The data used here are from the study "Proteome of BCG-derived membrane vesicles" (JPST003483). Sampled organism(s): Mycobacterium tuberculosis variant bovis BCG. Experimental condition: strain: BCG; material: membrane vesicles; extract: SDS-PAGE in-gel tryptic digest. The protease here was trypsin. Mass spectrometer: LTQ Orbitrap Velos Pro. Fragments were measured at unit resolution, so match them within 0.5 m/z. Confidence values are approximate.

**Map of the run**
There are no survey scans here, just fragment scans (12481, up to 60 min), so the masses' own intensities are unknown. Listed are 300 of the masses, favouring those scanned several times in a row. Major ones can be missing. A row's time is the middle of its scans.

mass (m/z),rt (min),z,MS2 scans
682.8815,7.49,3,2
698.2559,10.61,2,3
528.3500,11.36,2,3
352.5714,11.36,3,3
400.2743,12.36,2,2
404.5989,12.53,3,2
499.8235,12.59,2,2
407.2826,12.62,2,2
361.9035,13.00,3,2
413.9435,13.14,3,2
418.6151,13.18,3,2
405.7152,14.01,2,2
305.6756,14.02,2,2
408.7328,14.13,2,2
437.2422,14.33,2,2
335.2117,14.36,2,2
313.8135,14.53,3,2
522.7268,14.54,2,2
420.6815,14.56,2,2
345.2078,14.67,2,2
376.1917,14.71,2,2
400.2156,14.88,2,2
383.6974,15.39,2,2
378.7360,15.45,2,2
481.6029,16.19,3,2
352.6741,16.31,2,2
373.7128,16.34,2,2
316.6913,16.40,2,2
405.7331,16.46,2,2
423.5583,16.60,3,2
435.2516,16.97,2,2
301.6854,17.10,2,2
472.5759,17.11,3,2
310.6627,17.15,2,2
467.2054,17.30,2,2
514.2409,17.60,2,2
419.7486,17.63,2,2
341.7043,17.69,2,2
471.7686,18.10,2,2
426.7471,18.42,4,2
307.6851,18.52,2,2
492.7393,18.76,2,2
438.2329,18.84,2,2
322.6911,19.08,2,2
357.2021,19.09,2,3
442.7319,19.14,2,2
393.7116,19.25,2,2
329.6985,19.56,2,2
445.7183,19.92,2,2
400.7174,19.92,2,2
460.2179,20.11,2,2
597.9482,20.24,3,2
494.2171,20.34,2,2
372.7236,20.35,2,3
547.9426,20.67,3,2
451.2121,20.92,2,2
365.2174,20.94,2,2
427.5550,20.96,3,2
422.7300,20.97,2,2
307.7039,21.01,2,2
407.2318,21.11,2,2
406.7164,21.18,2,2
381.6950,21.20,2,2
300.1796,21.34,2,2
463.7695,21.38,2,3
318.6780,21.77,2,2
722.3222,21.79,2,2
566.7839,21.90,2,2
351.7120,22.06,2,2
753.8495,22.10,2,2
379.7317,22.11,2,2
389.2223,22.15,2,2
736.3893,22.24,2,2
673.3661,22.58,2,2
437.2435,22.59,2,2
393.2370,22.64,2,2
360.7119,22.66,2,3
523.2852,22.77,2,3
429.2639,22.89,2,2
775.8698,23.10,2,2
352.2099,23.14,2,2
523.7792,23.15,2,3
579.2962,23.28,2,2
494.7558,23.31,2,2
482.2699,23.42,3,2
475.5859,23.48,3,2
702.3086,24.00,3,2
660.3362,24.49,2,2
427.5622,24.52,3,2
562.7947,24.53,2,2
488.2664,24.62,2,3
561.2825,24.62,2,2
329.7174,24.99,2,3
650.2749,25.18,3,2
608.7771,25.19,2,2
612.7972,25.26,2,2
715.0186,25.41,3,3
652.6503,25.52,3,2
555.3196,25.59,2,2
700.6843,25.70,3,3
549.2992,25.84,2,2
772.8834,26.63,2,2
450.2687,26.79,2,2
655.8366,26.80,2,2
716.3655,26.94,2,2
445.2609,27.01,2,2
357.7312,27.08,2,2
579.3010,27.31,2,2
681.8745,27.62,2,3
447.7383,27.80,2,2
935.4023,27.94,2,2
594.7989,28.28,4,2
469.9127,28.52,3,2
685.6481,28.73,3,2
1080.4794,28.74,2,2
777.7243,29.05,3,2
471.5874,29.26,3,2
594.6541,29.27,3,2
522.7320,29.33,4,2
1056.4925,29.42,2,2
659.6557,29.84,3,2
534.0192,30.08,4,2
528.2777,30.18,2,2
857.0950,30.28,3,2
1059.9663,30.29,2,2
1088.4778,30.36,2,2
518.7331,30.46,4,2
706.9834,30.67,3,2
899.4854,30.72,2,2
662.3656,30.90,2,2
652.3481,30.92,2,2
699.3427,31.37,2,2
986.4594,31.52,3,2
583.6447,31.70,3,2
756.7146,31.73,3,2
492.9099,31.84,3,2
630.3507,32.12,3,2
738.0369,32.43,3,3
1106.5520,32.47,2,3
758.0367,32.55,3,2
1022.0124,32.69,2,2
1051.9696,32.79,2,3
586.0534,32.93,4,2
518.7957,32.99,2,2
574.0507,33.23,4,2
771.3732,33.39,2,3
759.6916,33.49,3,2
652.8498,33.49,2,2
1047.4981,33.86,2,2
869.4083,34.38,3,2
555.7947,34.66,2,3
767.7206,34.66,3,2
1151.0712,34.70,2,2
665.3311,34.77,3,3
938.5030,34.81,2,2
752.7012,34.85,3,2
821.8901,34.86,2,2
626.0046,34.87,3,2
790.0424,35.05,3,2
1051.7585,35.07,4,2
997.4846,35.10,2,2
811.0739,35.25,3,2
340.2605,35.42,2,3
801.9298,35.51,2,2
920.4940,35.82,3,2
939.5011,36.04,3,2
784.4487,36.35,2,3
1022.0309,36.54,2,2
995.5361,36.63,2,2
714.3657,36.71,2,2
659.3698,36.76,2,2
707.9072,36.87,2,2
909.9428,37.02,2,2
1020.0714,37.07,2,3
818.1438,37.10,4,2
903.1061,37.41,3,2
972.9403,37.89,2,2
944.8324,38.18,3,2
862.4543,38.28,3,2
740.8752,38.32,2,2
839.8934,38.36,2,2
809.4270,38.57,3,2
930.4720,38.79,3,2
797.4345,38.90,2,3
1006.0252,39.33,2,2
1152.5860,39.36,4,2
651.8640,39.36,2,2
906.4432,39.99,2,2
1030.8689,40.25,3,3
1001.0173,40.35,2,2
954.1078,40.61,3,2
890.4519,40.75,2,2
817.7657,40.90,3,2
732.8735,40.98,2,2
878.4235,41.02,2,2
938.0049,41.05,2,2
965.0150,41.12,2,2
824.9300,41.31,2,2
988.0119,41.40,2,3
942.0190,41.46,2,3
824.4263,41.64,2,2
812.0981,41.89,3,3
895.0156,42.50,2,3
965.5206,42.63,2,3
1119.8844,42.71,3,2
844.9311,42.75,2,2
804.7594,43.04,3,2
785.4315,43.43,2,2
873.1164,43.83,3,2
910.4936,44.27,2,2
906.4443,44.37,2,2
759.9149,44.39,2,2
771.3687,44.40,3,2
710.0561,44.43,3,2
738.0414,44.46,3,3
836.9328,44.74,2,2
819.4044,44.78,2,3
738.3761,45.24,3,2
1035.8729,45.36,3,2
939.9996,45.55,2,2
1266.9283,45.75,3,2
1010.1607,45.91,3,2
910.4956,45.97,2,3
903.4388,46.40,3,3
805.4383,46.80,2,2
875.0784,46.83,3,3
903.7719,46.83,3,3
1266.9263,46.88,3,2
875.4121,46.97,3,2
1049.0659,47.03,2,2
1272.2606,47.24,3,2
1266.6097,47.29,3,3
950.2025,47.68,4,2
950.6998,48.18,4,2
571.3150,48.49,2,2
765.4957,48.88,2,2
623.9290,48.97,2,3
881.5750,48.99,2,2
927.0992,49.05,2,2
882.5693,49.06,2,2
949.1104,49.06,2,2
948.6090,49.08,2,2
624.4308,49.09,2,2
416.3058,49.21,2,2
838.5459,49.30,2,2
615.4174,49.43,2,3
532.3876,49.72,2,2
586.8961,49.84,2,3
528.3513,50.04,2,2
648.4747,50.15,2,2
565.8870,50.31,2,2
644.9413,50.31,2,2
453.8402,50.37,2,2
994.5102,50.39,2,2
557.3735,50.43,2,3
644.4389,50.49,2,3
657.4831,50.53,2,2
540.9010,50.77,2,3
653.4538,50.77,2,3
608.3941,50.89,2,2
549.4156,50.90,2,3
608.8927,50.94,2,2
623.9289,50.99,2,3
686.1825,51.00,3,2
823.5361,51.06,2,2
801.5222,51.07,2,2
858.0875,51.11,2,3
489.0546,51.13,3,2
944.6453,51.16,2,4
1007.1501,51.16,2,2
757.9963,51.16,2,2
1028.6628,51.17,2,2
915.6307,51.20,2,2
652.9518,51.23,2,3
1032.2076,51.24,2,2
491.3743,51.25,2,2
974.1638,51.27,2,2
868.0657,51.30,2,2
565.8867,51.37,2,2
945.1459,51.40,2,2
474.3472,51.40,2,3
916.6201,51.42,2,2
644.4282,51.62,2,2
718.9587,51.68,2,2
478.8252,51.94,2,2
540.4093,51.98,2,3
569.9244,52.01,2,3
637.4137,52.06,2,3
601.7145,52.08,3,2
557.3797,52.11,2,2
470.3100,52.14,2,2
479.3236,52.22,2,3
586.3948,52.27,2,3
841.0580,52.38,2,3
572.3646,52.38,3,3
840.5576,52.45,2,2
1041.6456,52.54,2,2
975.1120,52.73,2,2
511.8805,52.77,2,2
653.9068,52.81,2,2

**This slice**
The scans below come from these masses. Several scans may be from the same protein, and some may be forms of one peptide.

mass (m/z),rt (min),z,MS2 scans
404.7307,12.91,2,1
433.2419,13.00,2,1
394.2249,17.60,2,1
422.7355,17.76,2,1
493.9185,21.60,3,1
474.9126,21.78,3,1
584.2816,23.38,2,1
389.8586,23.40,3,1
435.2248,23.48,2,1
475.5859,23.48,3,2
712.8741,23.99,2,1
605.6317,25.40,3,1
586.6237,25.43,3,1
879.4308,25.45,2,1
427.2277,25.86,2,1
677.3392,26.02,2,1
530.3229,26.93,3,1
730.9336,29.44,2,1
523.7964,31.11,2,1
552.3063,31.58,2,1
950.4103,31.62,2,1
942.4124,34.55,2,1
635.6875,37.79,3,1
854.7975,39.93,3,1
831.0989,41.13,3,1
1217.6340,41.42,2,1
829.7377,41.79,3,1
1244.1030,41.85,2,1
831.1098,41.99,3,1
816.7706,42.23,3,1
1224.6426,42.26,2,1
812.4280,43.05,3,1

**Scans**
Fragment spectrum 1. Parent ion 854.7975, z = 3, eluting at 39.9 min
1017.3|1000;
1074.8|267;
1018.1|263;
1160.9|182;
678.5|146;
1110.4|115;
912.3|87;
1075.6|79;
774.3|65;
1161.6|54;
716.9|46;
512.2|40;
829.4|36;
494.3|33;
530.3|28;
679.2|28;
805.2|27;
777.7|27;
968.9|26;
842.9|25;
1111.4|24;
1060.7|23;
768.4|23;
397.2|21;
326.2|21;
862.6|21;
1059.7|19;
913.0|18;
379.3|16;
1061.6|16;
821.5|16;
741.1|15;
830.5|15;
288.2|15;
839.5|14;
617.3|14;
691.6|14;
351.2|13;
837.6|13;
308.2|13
Matches:
#1 ELTADPLVDQVIGAVIVPDQGERK [99%]
Peaks accounted for: 326.2 b3-H2O, 397.2 b4-H2O, 512.2 b5-H2O, 530.3 b5, 678.5 y19 3+, 716.9 y20 3+, 774.3 y22 3+, 805.2 y15 2+, 829.4 y7, 830.5 y7 M+1, 839.5 b8, 862.6 y16 2+, 912.3 y17 2+, 968.9 y18 2+, 1017.3 y19 2+, 1074.8 y20 2+, 1110.4 y21 2+, 1160.9 y22 2+

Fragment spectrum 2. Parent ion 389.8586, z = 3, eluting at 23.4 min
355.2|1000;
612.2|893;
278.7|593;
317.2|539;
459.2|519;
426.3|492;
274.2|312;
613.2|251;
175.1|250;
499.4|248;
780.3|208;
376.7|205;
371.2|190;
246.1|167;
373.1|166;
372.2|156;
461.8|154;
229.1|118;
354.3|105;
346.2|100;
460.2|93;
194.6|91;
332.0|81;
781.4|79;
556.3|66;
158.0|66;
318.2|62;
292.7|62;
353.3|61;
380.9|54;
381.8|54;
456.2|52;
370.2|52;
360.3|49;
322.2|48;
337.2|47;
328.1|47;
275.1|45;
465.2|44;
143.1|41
Matches:
#1 DHPDFPAAAAR [99%]
Peaks accounted for: 158.0 y1-NH3, 175.1 y1, 194.6 y4 2+, 229.1 y2-NH3, 246.1 y2, 278.7 y6 2+, 317.2 y3, 322.2 a3, 346.2 b6-H2O 2+, 355.2 b6 2+, 370.2 y4-H2O, 371.2 y4-NH3, 426.3 b8 2+, 459.2 y5, 460.2 y5 M+1, 461.8 b9 2+, 465.2 b4, 556.3 y6, 612.2 b5, 613.2 b5 M+1, 780.3 b7, 781.4 b7 M+1

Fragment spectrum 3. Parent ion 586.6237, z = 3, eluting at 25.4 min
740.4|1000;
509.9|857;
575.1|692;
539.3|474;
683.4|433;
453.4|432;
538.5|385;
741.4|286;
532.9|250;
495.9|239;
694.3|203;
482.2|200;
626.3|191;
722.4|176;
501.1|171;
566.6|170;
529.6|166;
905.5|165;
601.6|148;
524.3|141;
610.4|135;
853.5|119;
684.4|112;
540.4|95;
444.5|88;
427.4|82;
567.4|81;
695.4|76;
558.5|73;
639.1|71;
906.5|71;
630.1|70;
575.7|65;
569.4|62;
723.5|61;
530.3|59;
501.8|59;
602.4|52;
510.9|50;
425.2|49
Matches:
#1 LSIHDQPNLGGSGGYSR [99%]
Peaks accounted for: 425.2 y3, 427.4 y9 2+, 453.4 b8 2+, 482.2 y4, 509.9 b9 2+, 532.9 y11 2+, 538.5 b10 2+, 539.3 y5, 540.4 y5 M+1, 610.4 b12 2+, 626.3 y6, 639.1 b13 2+, 683.4 y7, 684.4 y7 M+1, 694.3 b6, 695.4 b6 M+1, 740.4 y8, 741.4 y8 M+1, 853.5 y9, 905.5 b8, 906.5 b8 M+1

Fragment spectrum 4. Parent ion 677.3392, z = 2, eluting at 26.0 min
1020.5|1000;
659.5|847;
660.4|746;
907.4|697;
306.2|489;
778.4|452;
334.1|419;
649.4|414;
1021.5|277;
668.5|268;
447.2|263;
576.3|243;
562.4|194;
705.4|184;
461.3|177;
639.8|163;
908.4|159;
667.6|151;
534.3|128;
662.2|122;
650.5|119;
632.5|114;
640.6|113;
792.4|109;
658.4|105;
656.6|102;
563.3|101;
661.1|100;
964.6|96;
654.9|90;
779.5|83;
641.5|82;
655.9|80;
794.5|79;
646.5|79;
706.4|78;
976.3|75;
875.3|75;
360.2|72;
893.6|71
Matches:
#1 [+57.0215]-LYLEESTTNAR [70%]
Peaks accounted for: 306.2 a2, 334.1 b2, 360.2 y3, 447.2 b3, 461.3 y4, 562.4 y5, 576.3 b4, 649.4 y6, 650.5 y6 M+1, 668.5 prec-H2O 2+, 705.4 b5, 706.4 b5 M+1, 778.4 y7, 779.5 y7 M+1, 792.4 b6, 875.3 b7-H2O, 893.6 b7, 907.4 y8, 908.4 y8 M+1, 976.3 b8-H2O, 1020.5 y9, 1021.5 y9 M+1

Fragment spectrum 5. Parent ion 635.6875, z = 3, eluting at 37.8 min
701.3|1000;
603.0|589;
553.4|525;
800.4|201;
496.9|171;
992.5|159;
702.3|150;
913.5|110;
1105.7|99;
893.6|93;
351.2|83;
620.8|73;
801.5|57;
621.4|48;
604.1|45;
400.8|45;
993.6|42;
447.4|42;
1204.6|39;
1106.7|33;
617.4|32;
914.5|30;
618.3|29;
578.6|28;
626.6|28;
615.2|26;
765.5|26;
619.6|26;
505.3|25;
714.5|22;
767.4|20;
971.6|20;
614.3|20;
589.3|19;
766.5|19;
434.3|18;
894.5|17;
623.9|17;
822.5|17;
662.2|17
Matches:
#1 PLVDQVIGAVIVPDQGER [90%]
Peaks accounted for: 351.2 y6 2+, 400.8 y7 2+, 447.4 b9 2+, 496.9 b10 2+, 553.4 b5 or b11 2+, 603.0 b12 2+, 701.3 y6, 702.3 y6 M+1, 765.5 b7, 800.4 y7, 822.5 b8, 893.6 b9, 894.5 b9 M+1, 913.5 y8, 914.5 y8 M+1, 992.5 b10, 993.6 b10 M+1, 1105.7 b11, 1106.7 b11 M+1, 1204.6 b12

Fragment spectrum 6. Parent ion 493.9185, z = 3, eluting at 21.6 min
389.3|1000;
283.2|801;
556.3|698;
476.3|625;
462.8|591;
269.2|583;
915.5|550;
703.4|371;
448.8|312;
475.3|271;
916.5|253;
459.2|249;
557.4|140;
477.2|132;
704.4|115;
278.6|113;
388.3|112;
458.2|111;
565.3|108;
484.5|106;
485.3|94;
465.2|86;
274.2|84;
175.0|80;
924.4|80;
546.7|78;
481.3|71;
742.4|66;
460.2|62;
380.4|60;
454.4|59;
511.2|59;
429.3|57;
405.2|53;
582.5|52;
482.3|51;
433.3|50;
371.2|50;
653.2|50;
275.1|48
Matches:
#1 VRDH[+57.0215]PDFPAAAAR [50%]
#2 [+57.0215]-VRDHPDFPAAAAR [15%]
#3 VRD[+57.0215]HPDFPAAAAR [5%]
Peaks accounted for under the best match: 175.0 y1, 274.2 b4-H2O 2+, 278.6 y6 2+, 283.2 b4 2+, 380.4 b6-H2O 2+, 388.3 y4, 389.3 b6 2+, 458.2 y9 2+, 459.2 y5, 460.2 y5 M+1, 462.8 b7 2+, 511.2 b8 2+, 556.3 y6, 557.4 y6 M+1, 565.3 b4, 582.5 b10 2+, 703.4 y7, 704.4 y7 M+1, 915.5 y9, 916.5 y9 M+1, 924.4 b7

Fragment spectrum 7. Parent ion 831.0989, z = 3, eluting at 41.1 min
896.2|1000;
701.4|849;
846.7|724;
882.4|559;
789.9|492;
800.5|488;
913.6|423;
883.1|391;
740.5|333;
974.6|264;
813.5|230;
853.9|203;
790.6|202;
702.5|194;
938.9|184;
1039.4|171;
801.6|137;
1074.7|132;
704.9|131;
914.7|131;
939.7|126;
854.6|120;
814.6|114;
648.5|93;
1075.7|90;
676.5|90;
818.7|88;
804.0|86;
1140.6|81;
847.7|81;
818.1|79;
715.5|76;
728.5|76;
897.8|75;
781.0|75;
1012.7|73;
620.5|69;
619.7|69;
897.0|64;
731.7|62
Matches:
#1 [+57.0215]-ELTADPLVDQVIGAVIVPDQGER [20%]
#2 ELTADPLVD[+57.0215]QVIGAVIVPDQGER [15%]
Peaks accounted for under the best match: 619.7 b11 2+, 676.5 b12 2+, 701.4 y6, 702.5 y6 M+1, 704.9 b13 2+, 731.7 b14-H2O 2+, 740.5 b14 2+, 781.0 b15-H2O 2+, 789.9 b15 2+, 800.5 y7, 801.6 y7 M+1, 846.7 b16 2+, 896.2 b17 2+, 913.6 y8, 914.7 y8 M+1, 1012.7 y9, 1140.6 y11

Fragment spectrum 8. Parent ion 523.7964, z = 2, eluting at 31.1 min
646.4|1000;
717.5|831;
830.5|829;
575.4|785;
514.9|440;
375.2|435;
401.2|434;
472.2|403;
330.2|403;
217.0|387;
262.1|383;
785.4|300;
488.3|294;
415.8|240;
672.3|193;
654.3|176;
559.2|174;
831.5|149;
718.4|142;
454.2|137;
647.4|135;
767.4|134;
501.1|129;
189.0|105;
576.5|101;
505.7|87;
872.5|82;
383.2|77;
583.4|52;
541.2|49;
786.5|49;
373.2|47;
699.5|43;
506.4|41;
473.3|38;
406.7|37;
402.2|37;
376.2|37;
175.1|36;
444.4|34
Matches:
#1 SELAASLLSR [99%]
Peaks accounted for: 175.1 y1, 189.0 a2, 217.0 b2, 262.1 y2, 330.2 b3, 373.2 a4, 375.2 y3, 376.2 y3 M+1, 383.2 b4-H2O, 401.2 b4, 402.2 b4 M+1, 406.7 y8-H2O 2+, 415.8 y8 2+, 454.2 b5-H2O, 472.2 b5, 473.3 b5 M+1, 488.3 y4, 514.9 prec-H2O 2+, 541.2 b6-H2O, 559.2 b6, 575.4 y5, 576.5 y5 M+1, 646.4 y6, 647.4 y6 M+1, 654.3 b7-H2O, 672.3 b7, 699.5 y7-H2O, 717.5 y7, 718.4 y7 M+1, 767.4 b8-H2O, 785.4 b8, 786.5 b8 M+1, 830.5 y8, 831.5 y8 M+1, 872.5 b9

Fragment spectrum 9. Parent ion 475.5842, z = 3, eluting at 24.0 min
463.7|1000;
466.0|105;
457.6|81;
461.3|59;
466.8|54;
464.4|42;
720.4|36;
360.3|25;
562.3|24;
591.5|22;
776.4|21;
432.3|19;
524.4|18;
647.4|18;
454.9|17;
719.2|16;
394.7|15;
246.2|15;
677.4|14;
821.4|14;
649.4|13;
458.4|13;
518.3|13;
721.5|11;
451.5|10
Matches:
#1 KLYLEESTTNAR [90%]
Peaks accounted for: 360.3 y3, 461.3 y4, 562.3 y5, 649.4 y6, 776.4 b6

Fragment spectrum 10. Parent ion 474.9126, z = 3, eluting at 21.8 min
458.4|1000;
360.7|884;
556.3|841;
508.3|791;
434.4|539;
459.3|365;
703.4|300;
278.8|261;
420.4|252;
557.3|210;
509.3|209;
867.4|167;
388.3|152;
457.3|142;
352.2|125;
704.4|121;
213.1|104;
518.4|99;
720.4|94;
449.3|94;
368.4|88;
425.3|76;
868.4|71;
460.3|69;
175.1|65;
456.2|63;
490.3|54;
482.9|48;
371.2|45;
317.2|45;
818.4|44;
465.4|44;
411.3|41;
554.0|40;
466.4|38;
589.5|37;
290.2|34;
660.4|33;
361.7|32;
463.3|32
Against scan 2, this peptide measures about 255.16 Da heavier. The peaks in common include scan 2's y1, y3, y6 and y6 2+. Shifted by that mass, divided by the ion's charge: scan 2's b4 to 720.4 (b6 here), b5 to 867.4 (b7 here), b6 2+ to 482.9 (b8 2+ here), b8 2+ to 554.0 (b10 2+ here), b9 2+ to 589.5 (b11 2+ here).
Matches:
#1 VRDHPDFPAAAAR [99%]
Peaks accounted for: 175.1 y1, 278.8 y6 2+, 317.2 y3, 360.7 b6 2+, 388.3 y4, 425.3 b7-H2O 2+, 434.4 b7 2+, 449.3 y9-H2O 2+, 458.4 y9 2+, 482.9 b8 2+, 490.3 b4-H2O, 508.3 b4, 509.3 b4 M+1, 518.4 b9 2+, 554.0 b10 2+, 556.3 y6, 557.3 y6 M+1, 589.5 b11 2+, 703.4 y7, 704.4 y7 M+1, 720.4 b6, 818.4 y8, 867.4 b7, 868.4 b7 M+1

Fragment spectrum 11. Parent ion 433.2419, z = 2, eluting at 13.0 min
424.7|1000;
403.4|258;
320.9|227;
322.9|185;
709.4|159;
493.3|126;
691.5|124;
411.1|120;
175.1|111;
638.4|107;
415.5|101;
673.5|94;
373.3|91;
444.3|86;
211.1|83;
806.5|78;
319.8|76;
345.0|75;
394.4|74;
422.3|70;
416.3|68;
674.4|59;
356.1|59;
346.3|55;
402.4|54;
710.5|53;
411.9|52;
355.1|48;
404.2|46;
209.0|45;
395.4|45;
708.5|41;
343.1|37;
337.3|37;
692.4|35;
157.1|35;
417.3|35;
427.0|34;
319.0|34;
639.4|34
Matches:
#1 RAH[+57.0215]APTR [90%]
Peaks accounted for: 157.1 y1-H2O, 175.1 y1, 211.1 b2-NH3, 319.8 y5 2+, 373.3 y3, 422.3 b3, 444.3 y4, 493.3 b4, 638.4 y5, 639.4 y5 M+1, 673.5 b6-H2O, 691.5 b6, 709.4 y6, 710.5 y6 M+1

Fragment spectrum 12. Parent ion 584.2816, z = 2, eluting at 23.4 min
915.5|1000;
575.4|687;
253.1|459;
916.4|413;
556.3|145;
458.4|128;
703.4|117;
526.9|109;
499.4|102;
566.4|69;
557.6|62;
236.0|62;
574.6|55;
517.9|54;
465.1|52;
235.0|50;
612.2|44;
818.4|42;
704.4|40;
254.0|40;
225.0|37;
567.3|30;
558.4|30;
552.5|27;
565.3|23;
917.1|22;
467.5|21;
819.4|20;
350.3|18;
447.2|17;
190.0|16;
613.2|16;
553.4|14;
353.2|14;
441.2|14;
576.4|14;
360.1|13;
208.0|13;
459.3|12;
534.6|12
Same neutral mass as scan 2, at another charge and at about the same time. Recurring here: scan 2's b4, b5 and y6.
Matches:
#1 DHPDFPAAAAR [99%]
Peaks accounted for: 225.0 a2, 235.0 b2-H2O, 253.1 b2, 458.4 y9 2+, 465.1 b4, 517.9 y10-H2O 2+, 526.9 y10 2+, 556.3 y6, 575.4 prec-H2O 2+, 612.2 b5, 613.2 b5 M+1, 703.4 y7, 704.4 y7 M+1, 818.4 y8, 819.4 y8 M+1, 915.5 y9, 916.4 y9 M+1

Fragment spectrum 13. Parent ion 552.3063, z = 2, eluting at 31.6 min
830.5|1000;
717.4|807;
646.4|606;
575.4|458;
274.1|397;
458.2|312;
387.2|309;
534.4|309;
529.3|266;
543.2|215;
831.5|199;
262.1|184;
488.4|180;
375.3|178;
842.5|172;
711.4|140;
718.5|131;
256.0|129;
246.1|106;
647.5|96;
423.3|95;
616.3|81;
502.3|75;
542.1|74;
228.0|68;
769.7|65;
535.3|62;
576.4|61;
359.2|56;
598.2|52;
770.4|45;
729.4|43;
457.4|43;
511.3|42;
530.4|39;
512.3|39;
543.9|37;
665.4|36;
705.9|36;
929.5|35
Relative to scan 8, this peptide measures about 57.02 Da heavier. Shared peaks include scan 8's y2, y3, y4, y5, y6, y7 and y8. Shifted by that mass: scan 8's b2 to 274.1, b3 to 387.2, b4 to 458.2, b5 to 529.3, b6 to 616.3.
Matches:
#1 [+57.0215]-SELAASLLSR [60%]
#2 SE[+57.0215]LAASLLSR [10%]
Peaks accounted for under the best match: 246.1 a2, 256.0 b2-H2O, 262.1 y2, 274.1 b2, 359.2 a3, 375.3 y3, 387.2 b3, 458.2 b4, 488.4 y4, 511.3 b5-H2O, 529.3 b5, 530.4 b5 M+1, 543.2 prec-H2O 2+, 575.4 y5, 576.4 y5 M+1, 598.2 b6-H2O, 616.3 b6, 646.4 y6, 647.5 y6 M+1, 711.4 b7-H2O, 717.4 y7, 718.5 y7 M+1, 729.4 b7, 830.5 y8, 831.5 y8 M+1, 842.5 b8, 929.5 b9

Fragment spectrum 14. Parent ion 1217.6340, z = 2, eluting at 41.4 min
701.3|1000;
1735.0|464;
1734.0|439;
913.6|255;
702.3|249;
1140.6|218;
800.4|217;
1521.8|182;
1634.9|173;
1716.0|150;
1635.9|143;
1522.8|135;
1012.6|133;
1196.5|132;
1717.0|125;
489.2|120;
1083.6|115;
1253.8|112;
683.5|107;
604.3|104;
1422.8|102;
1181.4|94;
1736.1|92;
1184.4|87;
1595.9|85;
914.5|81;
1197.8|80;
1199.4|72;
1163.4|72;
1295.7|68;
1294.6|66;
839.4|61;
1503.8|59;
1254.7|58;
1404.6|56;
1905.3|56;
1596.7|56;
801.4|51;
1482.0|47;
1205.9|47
Against scan 5, this peptide measures about 529.21 Da heavier. The peaks in common include that scan's y6, y7 and y8. Shifted by that mass: scan 5's b7 to 1294.6 (b12 here), b9 to 1422.8 (b14 here), b10 to 1521.8 (b15 here), b11 to 1634.9 (b16 here), b12 to 1734.0 (b17 here).
Matches:
#1 ELTADPLVDQVIGAVIVPDQGER [90%]
Peaks accounted for: 489.2 y4, 604.3 y5, 701.3 y6, 702.3 y6 M+1, 800.4 y7, 801.4 y7 M+1, 839.4 b8, 913.6 y8, 914.5 y8 M+1, 1012.6 y9, 1083.6 y10, 1140.6 y11, 1253.8 y12, 1254.7 y12 M+1, 1294.6 b12, 1404.6 b14-H2O, 1422.8 b14, 1503.8 b15-H2O, 1521.8 b15, 1522.8 b15 M+1, 1595.9 y15, 1634.9 b16, 1635.9 b16 M+1, 1716.0 b17-H2O, 1717.0 b17-H2O M+1, 1734.0 b17, 1735.0 b17 M+1

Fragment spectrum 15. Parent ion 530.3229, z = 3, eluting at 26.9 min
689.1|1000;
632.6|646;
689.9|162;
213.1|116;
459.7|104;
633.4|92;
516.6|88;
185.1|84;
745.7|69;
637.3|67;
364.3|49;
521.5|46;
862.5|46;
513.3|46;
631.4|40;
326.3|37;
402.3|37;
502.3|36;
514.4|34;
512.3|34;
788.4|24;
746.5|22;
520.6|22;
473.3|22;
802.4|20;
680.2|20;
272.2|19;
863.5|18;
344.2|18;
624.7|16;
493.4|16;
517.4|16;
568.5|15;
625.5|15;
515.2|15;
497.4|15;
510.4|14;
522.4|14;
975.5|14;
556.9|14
Matches:
#1 VILPRPGEPLDVRK [90%]
Peaks accounted for: 185.1 a2, 213.1 b2, 326.3 b3, 364.3 y6 2+, 402.3 y3, 459.7 y12 3+, 632.6 y11 2+, 689.1 y12 2+, 745.7 y13 2+, 862.5 b8, 863.5 b8 M+1

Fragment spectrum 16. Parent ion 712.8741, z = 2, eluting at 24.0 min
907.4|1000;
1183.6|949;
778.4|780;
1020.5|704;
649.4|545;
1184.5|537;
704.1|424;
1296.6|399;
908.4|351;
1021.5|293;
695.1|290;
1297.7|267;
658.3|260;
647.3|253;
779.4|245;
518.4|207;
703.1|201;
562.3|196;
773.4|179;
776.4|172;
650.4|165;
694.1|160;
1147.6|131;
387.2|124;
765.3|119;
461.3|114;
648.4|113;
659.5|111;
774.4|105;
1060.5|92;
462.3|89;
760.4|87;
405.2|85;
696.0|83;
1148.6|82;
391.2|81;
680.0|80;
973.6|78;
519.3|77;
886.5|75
Same neutral mass as scan 9, at another charge and at about the same time. Shared peaks include scan 9's b6, y4, y5 and y6.
Matches:
#1 KLYLEESTTNAR [99%]
Peaks accounted for: 387.2 b3-H2O, 405.2 b3, 461.3 y4, 518.4 b4, 519.3 b4 M+1, 562.3 y5, 647.3 b5, 648.4 b5 M+1, 649.4 y6, 650.4 y6 M+1, 704.1 prec-H2O 2+, 760.4 y7-H2O, 776.4 b6, 778.4 y7, 779.4 y7 M+1, 907.4 y8, 908.4 y8 M+1, 1020.5 y9, 1021.5 y9 M+1, 1183.6 y10, 1184.5 y10 M+1, 1296.6 y11, 1297.7 y11 M+1

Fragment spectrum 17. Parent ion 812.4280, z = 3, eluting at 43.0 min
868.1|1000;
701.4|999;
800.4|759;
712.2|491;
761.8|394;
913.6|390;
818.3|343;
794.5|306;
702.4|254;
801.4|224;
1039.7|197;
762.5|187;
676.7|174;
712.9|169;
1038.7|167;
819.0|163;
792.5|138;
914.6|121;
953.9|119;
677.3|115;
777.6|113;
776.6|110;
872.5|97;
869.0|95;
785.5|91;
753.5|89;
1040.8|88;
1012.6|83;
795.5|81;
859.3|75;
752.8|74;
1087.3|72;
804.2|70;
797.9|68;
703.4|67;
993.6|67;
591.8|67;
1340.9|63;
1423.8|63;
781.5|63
Against scan 14, this peptide measures about 1.01 Da heavier. Shared peaks include that scan's y6, y7, y8 and y9.
Matches:
#1 ELTADPLVDQ[+0.9840]VIGAVIVPDQGER [75%]
Peaks accounted for: 591.8 b11 2+, 676.7 b13 2+ or y13 2+, 701.4 y6, 702.4 y6 M+1, 712.2 b14 2+, 752.8 b15-H2O 2+, 761.8 b15 2+, 800.4 y7, 801.4 y7 M+1, 818.3 b16 2+, 859.3 b17-H2O 2+, 868.1 b17 2+, 913.6 y8, 914.6 y8 M+1, 953.9 y18 2+, 1012.6 y9, 1423.8 b14

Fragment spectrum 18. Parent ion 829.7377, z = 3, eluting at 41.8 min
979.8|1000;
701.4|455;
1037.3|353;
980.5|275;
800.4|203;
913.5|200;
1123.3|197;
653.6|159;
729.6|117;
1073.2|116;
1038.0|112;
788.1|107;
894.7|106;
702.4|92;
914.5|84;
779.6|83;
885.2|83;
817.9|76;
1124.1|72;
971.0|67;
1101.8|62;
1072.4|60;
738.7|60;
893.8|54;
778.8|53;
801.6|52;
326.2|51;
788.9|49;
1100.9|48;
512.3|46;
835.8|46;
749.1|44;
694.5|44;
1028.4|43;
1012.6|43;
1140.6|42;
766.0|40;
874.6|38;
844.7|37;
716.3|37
Matches:
#1 ELTADPLVDQVIGAVIVPDQGER plus an iron(III) ion in place of three protons (+52.911 Da), site not determined [40%]
Peaks accounted for: 326.2 b3-H2O, 512.3 b5-H2O, 701.4 y6, 702.4 y6 M+1, 729.6 b14-H2O 2+, 788.1 b15 2+, 800.4 y7, 801.6 y7 M+1, 844.7 b16 2+, 874.6 y16 2+, 885.2 b17-H2O 2+, 913.5 y8, 914.5 y8 M+1, 979.8 y18 2+, 1012.6 y9, 1037.3 y19 2+, 1072.4 y20 2+, 1123.3 y21 2+, 1140.6 y11

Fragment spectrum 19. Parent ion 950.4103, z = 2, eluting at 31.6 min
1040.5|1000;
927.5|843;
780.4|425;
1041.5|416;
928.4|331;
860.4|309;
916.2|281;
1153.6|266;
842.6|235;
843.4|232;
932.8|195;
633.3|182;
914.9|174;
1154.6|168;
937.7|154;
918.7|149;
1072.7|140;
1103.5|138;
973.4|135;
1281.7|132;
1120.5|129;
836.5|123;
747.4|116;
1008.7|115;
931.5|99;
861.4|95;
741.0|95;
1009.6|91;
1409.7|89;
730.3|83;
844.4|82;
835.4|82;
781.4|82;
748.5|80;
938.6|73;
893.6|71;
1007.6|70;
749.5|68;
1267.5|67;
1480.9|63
Matches:
#1 NTDC[+57.0215]QQILFM[+15.9949]DDDIR [99%]
Peaks accounted for: 633.3 y5, 730.3 b6-NH3, 747.4 b6, 780.4 y6, 781.4 y6 M+1, 860.4 b7, 861.4 b7 M+1, 893.6 y14 2+, 927.5 y7, 928.4 y7 M+1, 973.4 b8, 1040.5 y8, 1041.5 y8 M+1, 1103.5 b9-NH3, 1120.5 b9, 1153.6 y9, 1154.6 y9 M+1, 1267.5 b10, 1281.7 y10, 1409.7 y11

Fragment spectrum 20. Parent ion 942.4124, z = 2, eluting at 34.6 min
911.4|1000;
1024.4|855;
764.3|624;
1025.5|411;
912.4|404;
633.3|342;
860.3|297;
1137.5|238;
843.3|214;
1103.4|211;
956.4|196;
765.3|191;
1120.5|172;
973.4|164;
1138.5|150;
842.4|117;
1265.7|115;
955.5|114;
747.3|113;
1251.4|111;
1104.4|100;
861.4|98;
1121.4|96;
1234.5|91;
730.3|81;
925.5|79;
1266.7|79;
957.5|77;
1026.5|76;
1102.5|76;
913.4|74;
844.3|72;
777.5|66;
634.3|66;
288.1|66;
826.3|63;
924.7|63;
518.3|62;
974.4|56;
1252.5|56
Compared with scan 19, the neutral mass is about 16.00 Da lighter. Recurring here: that scan's b6, b7, b8, b9 and y5. Moved by the same mass: that scan's b10 to 1251.4, y6 to 764.3, y7 to 911.4, y8 to 1024.4, y9 to 1137.5.
Matches:
#1 NTDC[+57.0215]QQILFMDDDIR [99%]
Peaks accounted for: 288.1 y2, 518.3 y4, 633.3 y5, 634.3 y5 M+1, 730.3 b6-NH3, 747.3 b6, 764.3 y6, 765.3 y6 M+1, 777.5 y12 2+, 842.4 b7-H2O, 843.3 b7-NH3, 844.3 b7-NH3 M+1, 860.3 b7, 861.4 b7 M+1, 911.4 y7, 912.4 y7 M+1, 955.5 b8-H2O, 956.4 b8-NH3, 957.5 b8-NH3 M+1, 973.4 b8, 974.4 b8 M+1, 1024.4 y8, 1025.5 y8 M+1, 1102.5 b9-H2O, 1103.4 b9-NH3, 1104.4 b9-NH3 M+1, 1120.5 b9, 1121.4 b9 M+1, 1137.5 y9, 1138.5 y9 M+1, 1234.5 b10-NH3, 1251.4 b10, 1252.5 b10 M+1, 1265.7 y10, 1266.7 y10 M+1

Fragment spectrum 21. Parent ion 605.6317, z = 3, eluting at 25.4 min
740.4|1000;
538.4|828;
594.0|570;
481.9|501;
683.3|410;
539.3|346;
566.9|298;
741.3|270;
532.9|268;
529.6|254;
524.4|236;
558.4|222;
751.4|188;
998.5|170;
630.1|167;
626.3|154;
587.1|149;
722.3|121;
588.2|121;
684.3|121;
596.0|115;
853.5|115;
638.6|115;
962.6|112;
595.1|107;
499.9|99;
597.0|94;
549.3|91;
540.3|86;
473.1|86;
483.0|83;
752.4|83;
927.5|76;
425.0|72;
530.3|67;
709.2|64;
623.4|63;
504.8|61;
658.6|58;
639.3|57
Matches:
#1 LSIH[+57.0215]DQPNLGGSGGYSR [45%]
#2 [+57.0215]-LSIHDQPNLGGSGGYSR [20%]
#3 LSIHD[+57.0215]QPNLGGSGGYSR [5%]
Peaks accounted for under the best match: 481.9 b8 2+, 532.9 y11 2+, 538.4 b9 2+, 539.3 y5, 540.3 y5 M+1, 566.9 b10 2+, 623.4 b5, 626.3 y6, 683.3 y7, 684.3 y7 M+1, 722.3 y8-H2O, 740.4 y8, 741.3 y8 M+1, 751.4 b6 or y14 2+, 853.5 y9, 962.6 b8

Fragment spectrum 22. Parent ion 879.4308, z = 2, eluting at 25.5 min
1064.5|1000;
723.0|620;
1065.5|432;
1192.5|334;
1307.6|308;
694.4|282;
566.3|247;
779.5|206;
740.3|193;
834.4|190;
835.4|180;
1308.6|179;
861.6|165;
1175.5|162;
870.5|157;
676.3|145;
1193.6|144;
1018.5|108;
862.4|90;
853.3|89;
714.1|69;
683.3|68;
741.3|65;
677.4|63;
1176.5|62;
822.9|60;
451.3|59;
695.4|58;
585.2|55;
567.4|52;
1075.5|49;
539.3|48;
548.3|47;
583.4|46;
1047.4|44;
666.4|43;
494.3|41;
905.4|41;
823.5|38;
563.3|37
The same neutral mass as scan 3, in a different charge state and at about the same time. The peaks in common include scan 3's b6, b8, y5, y7, y8 and y9.
Matches:
#1 LSIHDQPNLGGSGGYSR [99%]
Peaks accounted for: 451.3 b4, 539.3 y5, 548.3 b5-H2O, 566.3 b5, 567.4 b5 M+1, 666.4 a6, 676.3 b6-H2O, 683.3 y7, 694.4 b6, 695.4 b6 M+1, 723.0 y14 2+, 740.3 y8, 741.3 y8 M+1, 779.5 y15 2+, 822.9 y16 2+, 853.3 y9, 870.5 prec-H2O 2+, 905.4 b8, 1018.5 b9, 1047.4 y11-NH3, 1064.5 y11, 1065.5 y11 M+1, 1075.5 b10, 1175.5 y12-NH3, 1176.5 y12-NH3 M+1, 1192.5 y12, 1193.6 y12 M+1, 1307.6 y13, 1308.6 y13 M+1

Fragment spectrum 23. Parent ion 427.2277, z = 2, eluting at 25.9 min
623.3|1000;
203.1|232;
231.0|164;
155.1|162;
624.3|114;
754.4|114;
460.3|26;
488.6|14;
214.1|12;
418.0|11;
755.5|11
Matches:
#1 VMYEALK [99%]
Peaks accounted for: 203.1 a2, 231.0 b2, 460.3 y4, 623.3 y5, 624.3 y5 M+1, 754.4 y6, 755.5 y6 M+1

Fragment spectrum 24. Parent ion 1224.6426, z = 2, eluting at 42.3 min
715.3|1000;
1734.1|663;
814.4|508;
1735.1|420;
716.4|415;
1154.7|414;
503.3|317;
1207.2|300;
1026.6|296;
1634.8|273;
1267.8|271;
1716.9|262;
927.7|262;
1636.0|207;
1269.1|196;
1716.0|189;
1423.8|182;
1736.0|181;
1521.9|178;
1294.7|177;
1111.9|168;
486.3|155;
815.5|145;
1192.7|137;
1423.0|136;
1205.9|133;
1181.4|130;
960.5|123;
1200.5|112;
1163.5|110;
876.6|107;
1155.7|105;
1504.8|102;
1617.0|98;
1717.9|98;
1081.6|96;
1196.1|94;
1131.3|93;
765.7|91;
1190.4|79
Matches:
#1 ELTADPLVDQVIGAVIVPDQGE[+14.0157]R [35%]
Peaks accounted for: 486.3 y4-NH3, 503.3 y4, 715.3 y6, 716.4 y6 M+1, 814.4 y7, 815.5 y7 M+1, 927.7 y8, 1026.6 y9, 1154.7 y11, 1155.7 y11 M+1, 1181.4 b11, 1267.8 y12, 1294.7 b12, 1423.0 b14, 1504.8 b15-NH3, 1521.9 b15, 1617.0 b16-H2O, 1634.8 b16, 1636.0 b16 M+1, 1716.0 b17-H2O, 1716.9 b17-NH3, 1717.9 b17-NH3 M+1, 1734.1 b17, 1735.1 b17 M+1

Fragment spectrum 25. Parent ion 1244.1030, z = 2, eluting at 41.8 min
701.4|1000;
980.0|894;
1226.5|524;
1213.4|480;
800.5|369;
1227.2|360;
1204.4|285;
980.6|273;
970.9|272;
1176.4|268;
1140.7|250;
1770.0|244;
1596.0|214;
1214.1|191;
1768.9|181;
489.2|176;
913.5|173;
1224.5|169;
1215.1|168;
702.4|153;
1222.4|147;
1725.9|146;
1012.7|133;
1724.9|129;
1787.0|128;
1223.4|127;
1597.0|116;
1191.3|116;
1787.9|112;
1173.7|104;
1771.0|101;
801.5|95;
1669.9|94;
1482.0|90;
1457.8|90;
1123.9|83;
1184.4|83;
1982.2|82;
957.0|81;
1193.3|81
Matches:
#1 ELTADPLVDQVIGAVIVPDQGER plus an iron(III) ion in place of three protons (+52.911 Da), site not determined [40%]
Peaks accounted for: 489.2 y4, 701.4 y6, 702.4 y6 M+1, 800.5 y7, 801.5 y7 M+1, 913.5 y8, 980.0 y18 2+, 1012.7 y9, 1140.7 y11, 1457.8 b14-H2O, 1669.9 b16-H2O, 1768.9 b17-H2O, 1770.0 b17-NH3, 1771.0 b17-NH3 M+1, 1787.0 b17, 1787.9 b17 M+1

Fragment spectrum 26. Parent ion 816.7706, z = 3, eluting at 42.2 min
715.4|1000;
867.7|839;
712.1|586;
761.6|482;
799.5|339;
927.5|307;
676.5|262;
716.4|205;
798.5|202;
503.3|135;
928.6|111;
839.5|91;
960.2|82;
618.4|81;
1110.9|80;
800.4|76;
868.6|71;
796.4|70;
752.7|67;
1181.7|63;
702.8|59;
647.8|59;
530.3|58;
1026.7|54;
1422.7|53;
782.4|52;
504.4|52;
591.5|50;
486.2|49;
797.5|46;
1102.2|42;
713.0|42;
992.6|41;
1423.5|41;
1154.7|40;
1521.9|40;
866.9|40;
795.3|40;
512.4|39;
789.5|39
Matches:
#1 ELTADPLVDQVIGAVIVPDQGE[+14.0157]R [35%]
Peaks accounted for: 486.2 y4-NH3, 503.3 y4, 504.4 y4 M+1, 530.3 b5, 591.5 b11 2+, 618.4 y5, 647.8 b12 2+, 676.5 b13 2+, 712.1 b14 2+, 715.4 y6, 716.4 y6 M+1, 761.6 b15 2+, 839.5 b8, 867.7 b17 2+, 927.5 y8, 928.6 y8 M+1, 960.2 y18 2+, 1026.7 y9, 1154.7 y11, 1181.7 b11, 1422.7 b14, 1521.9 b15

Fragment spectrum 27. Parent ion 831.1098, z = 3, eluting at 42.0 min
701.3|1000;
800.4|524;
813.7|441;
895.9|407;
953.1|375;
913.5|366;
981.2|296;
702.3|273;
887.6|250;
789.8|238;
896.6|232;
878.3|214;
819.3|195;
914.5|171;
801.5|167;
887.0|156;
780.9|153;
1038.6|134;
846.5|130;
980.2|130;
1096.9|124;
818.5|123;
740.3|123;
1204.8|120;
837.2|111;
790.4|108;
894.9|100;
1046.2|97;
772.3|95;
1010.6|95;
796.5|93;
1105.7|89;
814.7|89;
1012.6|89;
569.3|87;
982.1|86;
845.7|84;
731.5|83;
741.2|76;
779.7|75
Matches:
#1 [+57.0215]-ELTADPLVDQVIGAVIVPDQGER [30%]
#2 E[+57.0215]LTADPLVDQVIGAVIVPDQGER [5%]
Peaks accounted for under the best match: 569.3 b5-H2O, 701.3 y6, 702.3 y6 M+1, 740.3 b14 2+, 800.4 y7, 801.5 y7 M+1, 846.5 b16 2+, 895.9 b17 2+, 913.5 y8, 914.5 y8 M+1, 953.1 y18 2+, 1010.6 y19 2+, 1012.6 y9, 1046.2 y20 2+, 1096.9 y21 2+

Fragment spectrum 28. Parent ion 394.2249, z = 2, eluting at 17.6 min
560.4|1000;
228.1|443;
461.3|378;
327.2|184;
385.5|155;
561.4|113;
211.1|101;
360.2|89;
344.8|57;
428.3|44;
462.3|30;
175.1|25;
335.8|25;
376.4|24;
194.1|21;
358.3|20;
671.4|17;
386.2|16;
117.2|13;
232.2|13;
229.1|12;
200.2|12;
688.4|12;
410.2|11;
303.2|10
Matches:
#1 VQVTGAGR [99%]
Peaks accounted for: 175.1 y1, 200.2 a2, 211.1 b2-NH3, 228.1 b2, 232.2 y2, 303.2 y3, 327.2 b3, 335.8 y7-H2O 2+, 344.8 y7 2+, 360.2 y4, 385.5 prec-H2O 2+, 410.2 b4-H2O, 428.3 b4, 461.3 y5, 462.3 y5 M+1, 560.4 y6, 561.4 y6 M+1

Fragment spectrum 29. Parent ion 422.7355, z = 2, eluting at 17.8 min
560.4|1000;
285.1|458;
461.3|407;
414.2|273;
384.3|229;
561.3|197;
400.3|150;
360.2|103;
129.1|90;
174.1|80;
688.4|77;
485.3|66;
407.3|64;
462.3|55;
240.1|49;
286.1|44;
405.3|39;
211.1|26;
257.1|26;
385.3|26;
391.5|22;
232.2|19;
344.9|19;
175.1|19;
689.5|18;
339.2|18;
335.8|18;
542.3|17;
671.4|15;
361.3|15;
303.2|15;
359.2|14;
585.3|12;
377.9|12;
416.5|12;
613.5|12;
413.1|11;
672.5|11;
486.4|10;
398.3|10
Compared with scan 28, the neutral mass is about 57.02 Da heavier. Shared peaks include scan 28's y4, y5 and y6. Shifted by that mass: that scan's b2 to 285.1, b3 to 384.3, b4 to 485.3.
Matches:
#1 [+57.0215]-VQVTGAGR [90%]
Peaks accounted for: 129.1 a1, 257.1 a2, 285.1 b2, 360.2 y4, 361.3 y4 M+1, 384.3 b3, 385.3 b3 M+1, 461.3 y5, 462.3 y5 M+1, 485.3 b4, 486.4 b4 M+1, 560.4 y6, 561.3 y6 M+1, 688.4 y7, 689.5 y7 M+1

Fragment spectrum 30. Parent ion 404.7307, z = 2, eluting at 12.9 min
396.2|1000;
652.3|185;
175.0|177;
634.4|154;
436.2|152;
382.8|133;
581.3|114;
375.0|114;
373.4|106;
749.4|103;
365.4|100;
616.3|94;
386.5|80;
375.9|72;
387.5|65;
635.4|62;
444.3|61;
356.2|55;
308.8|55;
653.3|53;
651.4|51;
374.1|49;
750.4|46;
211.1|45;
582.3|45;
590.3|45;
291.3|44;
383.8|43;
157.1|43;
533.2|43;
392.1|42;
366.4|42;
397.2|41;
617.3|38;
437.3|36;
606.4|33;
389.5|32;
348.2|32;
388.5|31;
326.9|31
Relative to scan 11, this peptide measures about 57.02 Da lighter. Shared peaks include scan 11's y1, y3 and y4. Shifted by that mass, divided by the ion's charge: that scan's b3 to 365.4, b4 to 436.2, b6 to 634.4, y5 to 581.3, y5 2+ to 291.3.
Matches:
#1 RAHAPTR [99%]
Peaks accounted for: 157.1 y1-H2O, 175.0 y1, 211.1 b2-NH3, 291.3 y5 2+, 348.2 b3-NH3, 356.2 y3-NH3, 365.4 b3, 373.4 y3, 436.2 b4, 437.3 b4 M+1, 444.3 y4, 533.2 b5, 581.3 y5, 582.3 y5 M+1, 616.3 b6-H2O, 634.4 b6, 652.3 y6, 653.3 y6 M+1

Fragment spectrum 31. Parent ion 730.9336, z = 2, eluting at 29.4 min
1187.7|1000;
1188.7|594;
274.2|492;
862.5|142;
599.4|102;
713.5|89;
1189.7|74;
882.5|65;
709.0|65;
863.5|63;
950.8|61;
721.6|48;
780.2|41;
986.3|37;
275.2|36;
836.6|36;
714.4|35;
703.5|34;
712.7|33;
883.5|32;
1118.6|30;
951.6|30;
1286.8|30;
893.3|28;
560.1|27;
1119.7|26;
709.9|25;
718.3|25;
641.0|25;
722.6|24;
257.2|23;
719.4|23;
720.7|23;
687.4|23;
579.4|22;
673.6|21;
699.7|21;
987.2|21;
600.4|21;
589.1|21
Matches:
#1 VILPRPGEPLDVR [75%]
Peaks accounted for: 257.2 y2-NH3, 274.2 y2, 579.4 b5, 599.4 y5, 600.4 y5 M+1, 862.5 b8, 863.5 b8 M+1, 882.5 y8, 883.5 y8 M+1, 1118.6 y10-NH3, 1119.7 y10-NH3 M+1, 1187.7 b11, 1188.7 b11 M+1, 1286.8 b12

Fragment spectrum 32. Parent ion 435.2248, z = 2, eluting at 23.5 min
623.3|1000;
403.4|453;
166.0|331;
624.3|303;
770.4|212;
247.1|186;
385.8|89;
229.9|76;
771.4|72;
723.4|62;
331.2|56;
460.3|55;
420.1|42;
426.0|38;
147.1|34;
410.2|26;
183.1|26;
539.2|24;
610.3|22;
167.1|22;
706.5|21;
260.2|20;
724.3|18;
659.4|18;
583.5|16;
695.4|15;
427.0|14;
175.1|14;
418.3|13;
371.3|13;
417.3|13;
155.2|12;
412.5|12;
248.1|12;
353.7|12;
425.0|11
Against scan 23, the neutral mass is about 15.99 Da heavier. Recurring here: scan 23's y4 and y5. Moved by the same mass: scan 23's b2 to 247.1, y6 to 770.4.
Matches:
#1 VM[+15.9949]YEALK [99%]
Peaks accounted for: 147.1 y1, 247.1 b2, 260.2 y2, 331.2 y3, 385.8 y6 2+, 410.2 b3, 460.3 y4, 539.2 b4, 610.3 b5, 623.3 y5, 624.3 y5 M+1, 723.4 b6, 724.3 b6 M+1, 770.4 y6, 771.4 y6 M+1

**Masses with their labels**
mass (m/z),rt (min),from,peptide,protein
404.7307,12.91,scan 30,RAHAPTR,glfT2
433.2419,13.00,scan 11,RAH[+57.0215]APTR,glfT2
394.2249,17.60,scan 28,VQVTGAGR,glfT2
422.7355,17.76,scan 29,[+57.0215]-VQVTGAGR,glfT2
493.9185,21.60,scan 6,VRDH[+57.0215]PDFPAAAAR (only a guess),"glfT2, if the peptide is right"
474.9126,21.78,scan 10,VRDHPDFPAAAAR,glfT2
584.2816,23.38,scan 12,DHPDFPAAAAR,glfT2
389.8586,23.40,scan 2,DHPDFPAAAAR,glfT2
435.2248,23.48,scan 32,VM[+15.9949]YEALK,glfT2
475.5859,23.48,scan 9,KLYLEESTTNAR,glfT2
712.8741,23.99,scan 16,KLYLEESTTNAR,glfT2
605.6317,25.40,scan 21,LSIH[+57.0215]DQPNLGGSGGYSR (only a guess),"glfT2, if the peptide is right"
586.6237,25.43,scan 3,LSIHDQPNLGGSGGYSR,glfT2
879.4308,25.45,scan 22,LSIHDQPNLGGSGGYSR,glfT2
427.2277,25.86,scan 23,VMYEALK,glfT2
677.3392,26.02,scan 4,[+57.0215]-LYLEESTTNAR (uncertain),"glfT2, if the peptide is right"
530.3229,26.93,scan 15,VILPRPGEPLDVRK,glfT2
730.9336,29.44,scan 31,VILPRPGEPLDVR (uncertain),"glfT2, if the peptide is right"
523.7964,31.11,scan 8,SELAASLLSR,glfT2
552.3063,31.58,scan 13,[+57.0215]-SELAASLLSR (uncertain),"glfT2, if the peptide is right"
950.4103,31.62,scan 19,NTDC[+57.0215]QQILFM[+15.9949]DDDIR,glfT2
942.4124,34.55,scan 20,NTDC[+57.0215]QQILFMDDDIR,glfT2
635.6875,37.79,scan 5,PLVDQVIGAVIVPDQGER,glfT2
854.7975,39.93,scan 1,ELTADPLVDQVIGAVIVPDQGERK,glfT2
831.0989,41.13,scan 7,[+57.0215]-ELTADPLVDQVIGAVIVPDQGER (only a guess),"glfT2, if the peptide is right"
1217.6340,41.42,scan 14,ELTADPLVDQVIGAVIVPDQGER,glfT2
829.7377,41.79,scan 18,ELTADPLVDQVIGAVIVPDQGER with an iron(III) ion in place of three protons (+52.911 Da) (unlocalised) (only a guess),"glfT2, if the peptide is right"
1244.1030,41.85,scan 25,ELTADPLVDQVIGAVIVPDQGER with an iron(III) ion in place of three protons (+52.911 Da); the site is not settled (only a guess),"glfT2, if the peptide is right"
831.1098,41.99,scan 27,[+57.0215]-ELTADPLVDQVIGAVIVPDQGER (only a guess),"glfT2, if the peptide is right"
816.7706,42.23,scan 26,ELTADPLVDQVIGAVIVPDQGE[+14.0157]R (only a guess),"glfT2, if the peptide is right"
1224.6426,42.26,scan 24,ELTADPLVDQVIGAVIVPDQGE[+14.0157]R (only a guess),"glfT2, if the peptide is right"
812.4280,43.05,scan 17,ELTADPLVDQ[+0.9840]VIGAVIVPDQGER (uncertain),"glfT2, if the peptide is right"

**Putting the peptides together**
- Scans 1, 2, 3, 5, 8, 9, 10, 11, 12, 14, 15, 16, 19, 20, 22, 23, 28, 29, 30 and 32: 13 peptides of Galactofuranosyltransferase GlfT2 (glfT2, O53585). These scans cover residues 2-43, 81-88, 181-217 and 222-260 of its 637 residues. Scans 4, 6, 7, 13, 17, 18, 21, 24, 25, 26, 27 and 31 may belong here too.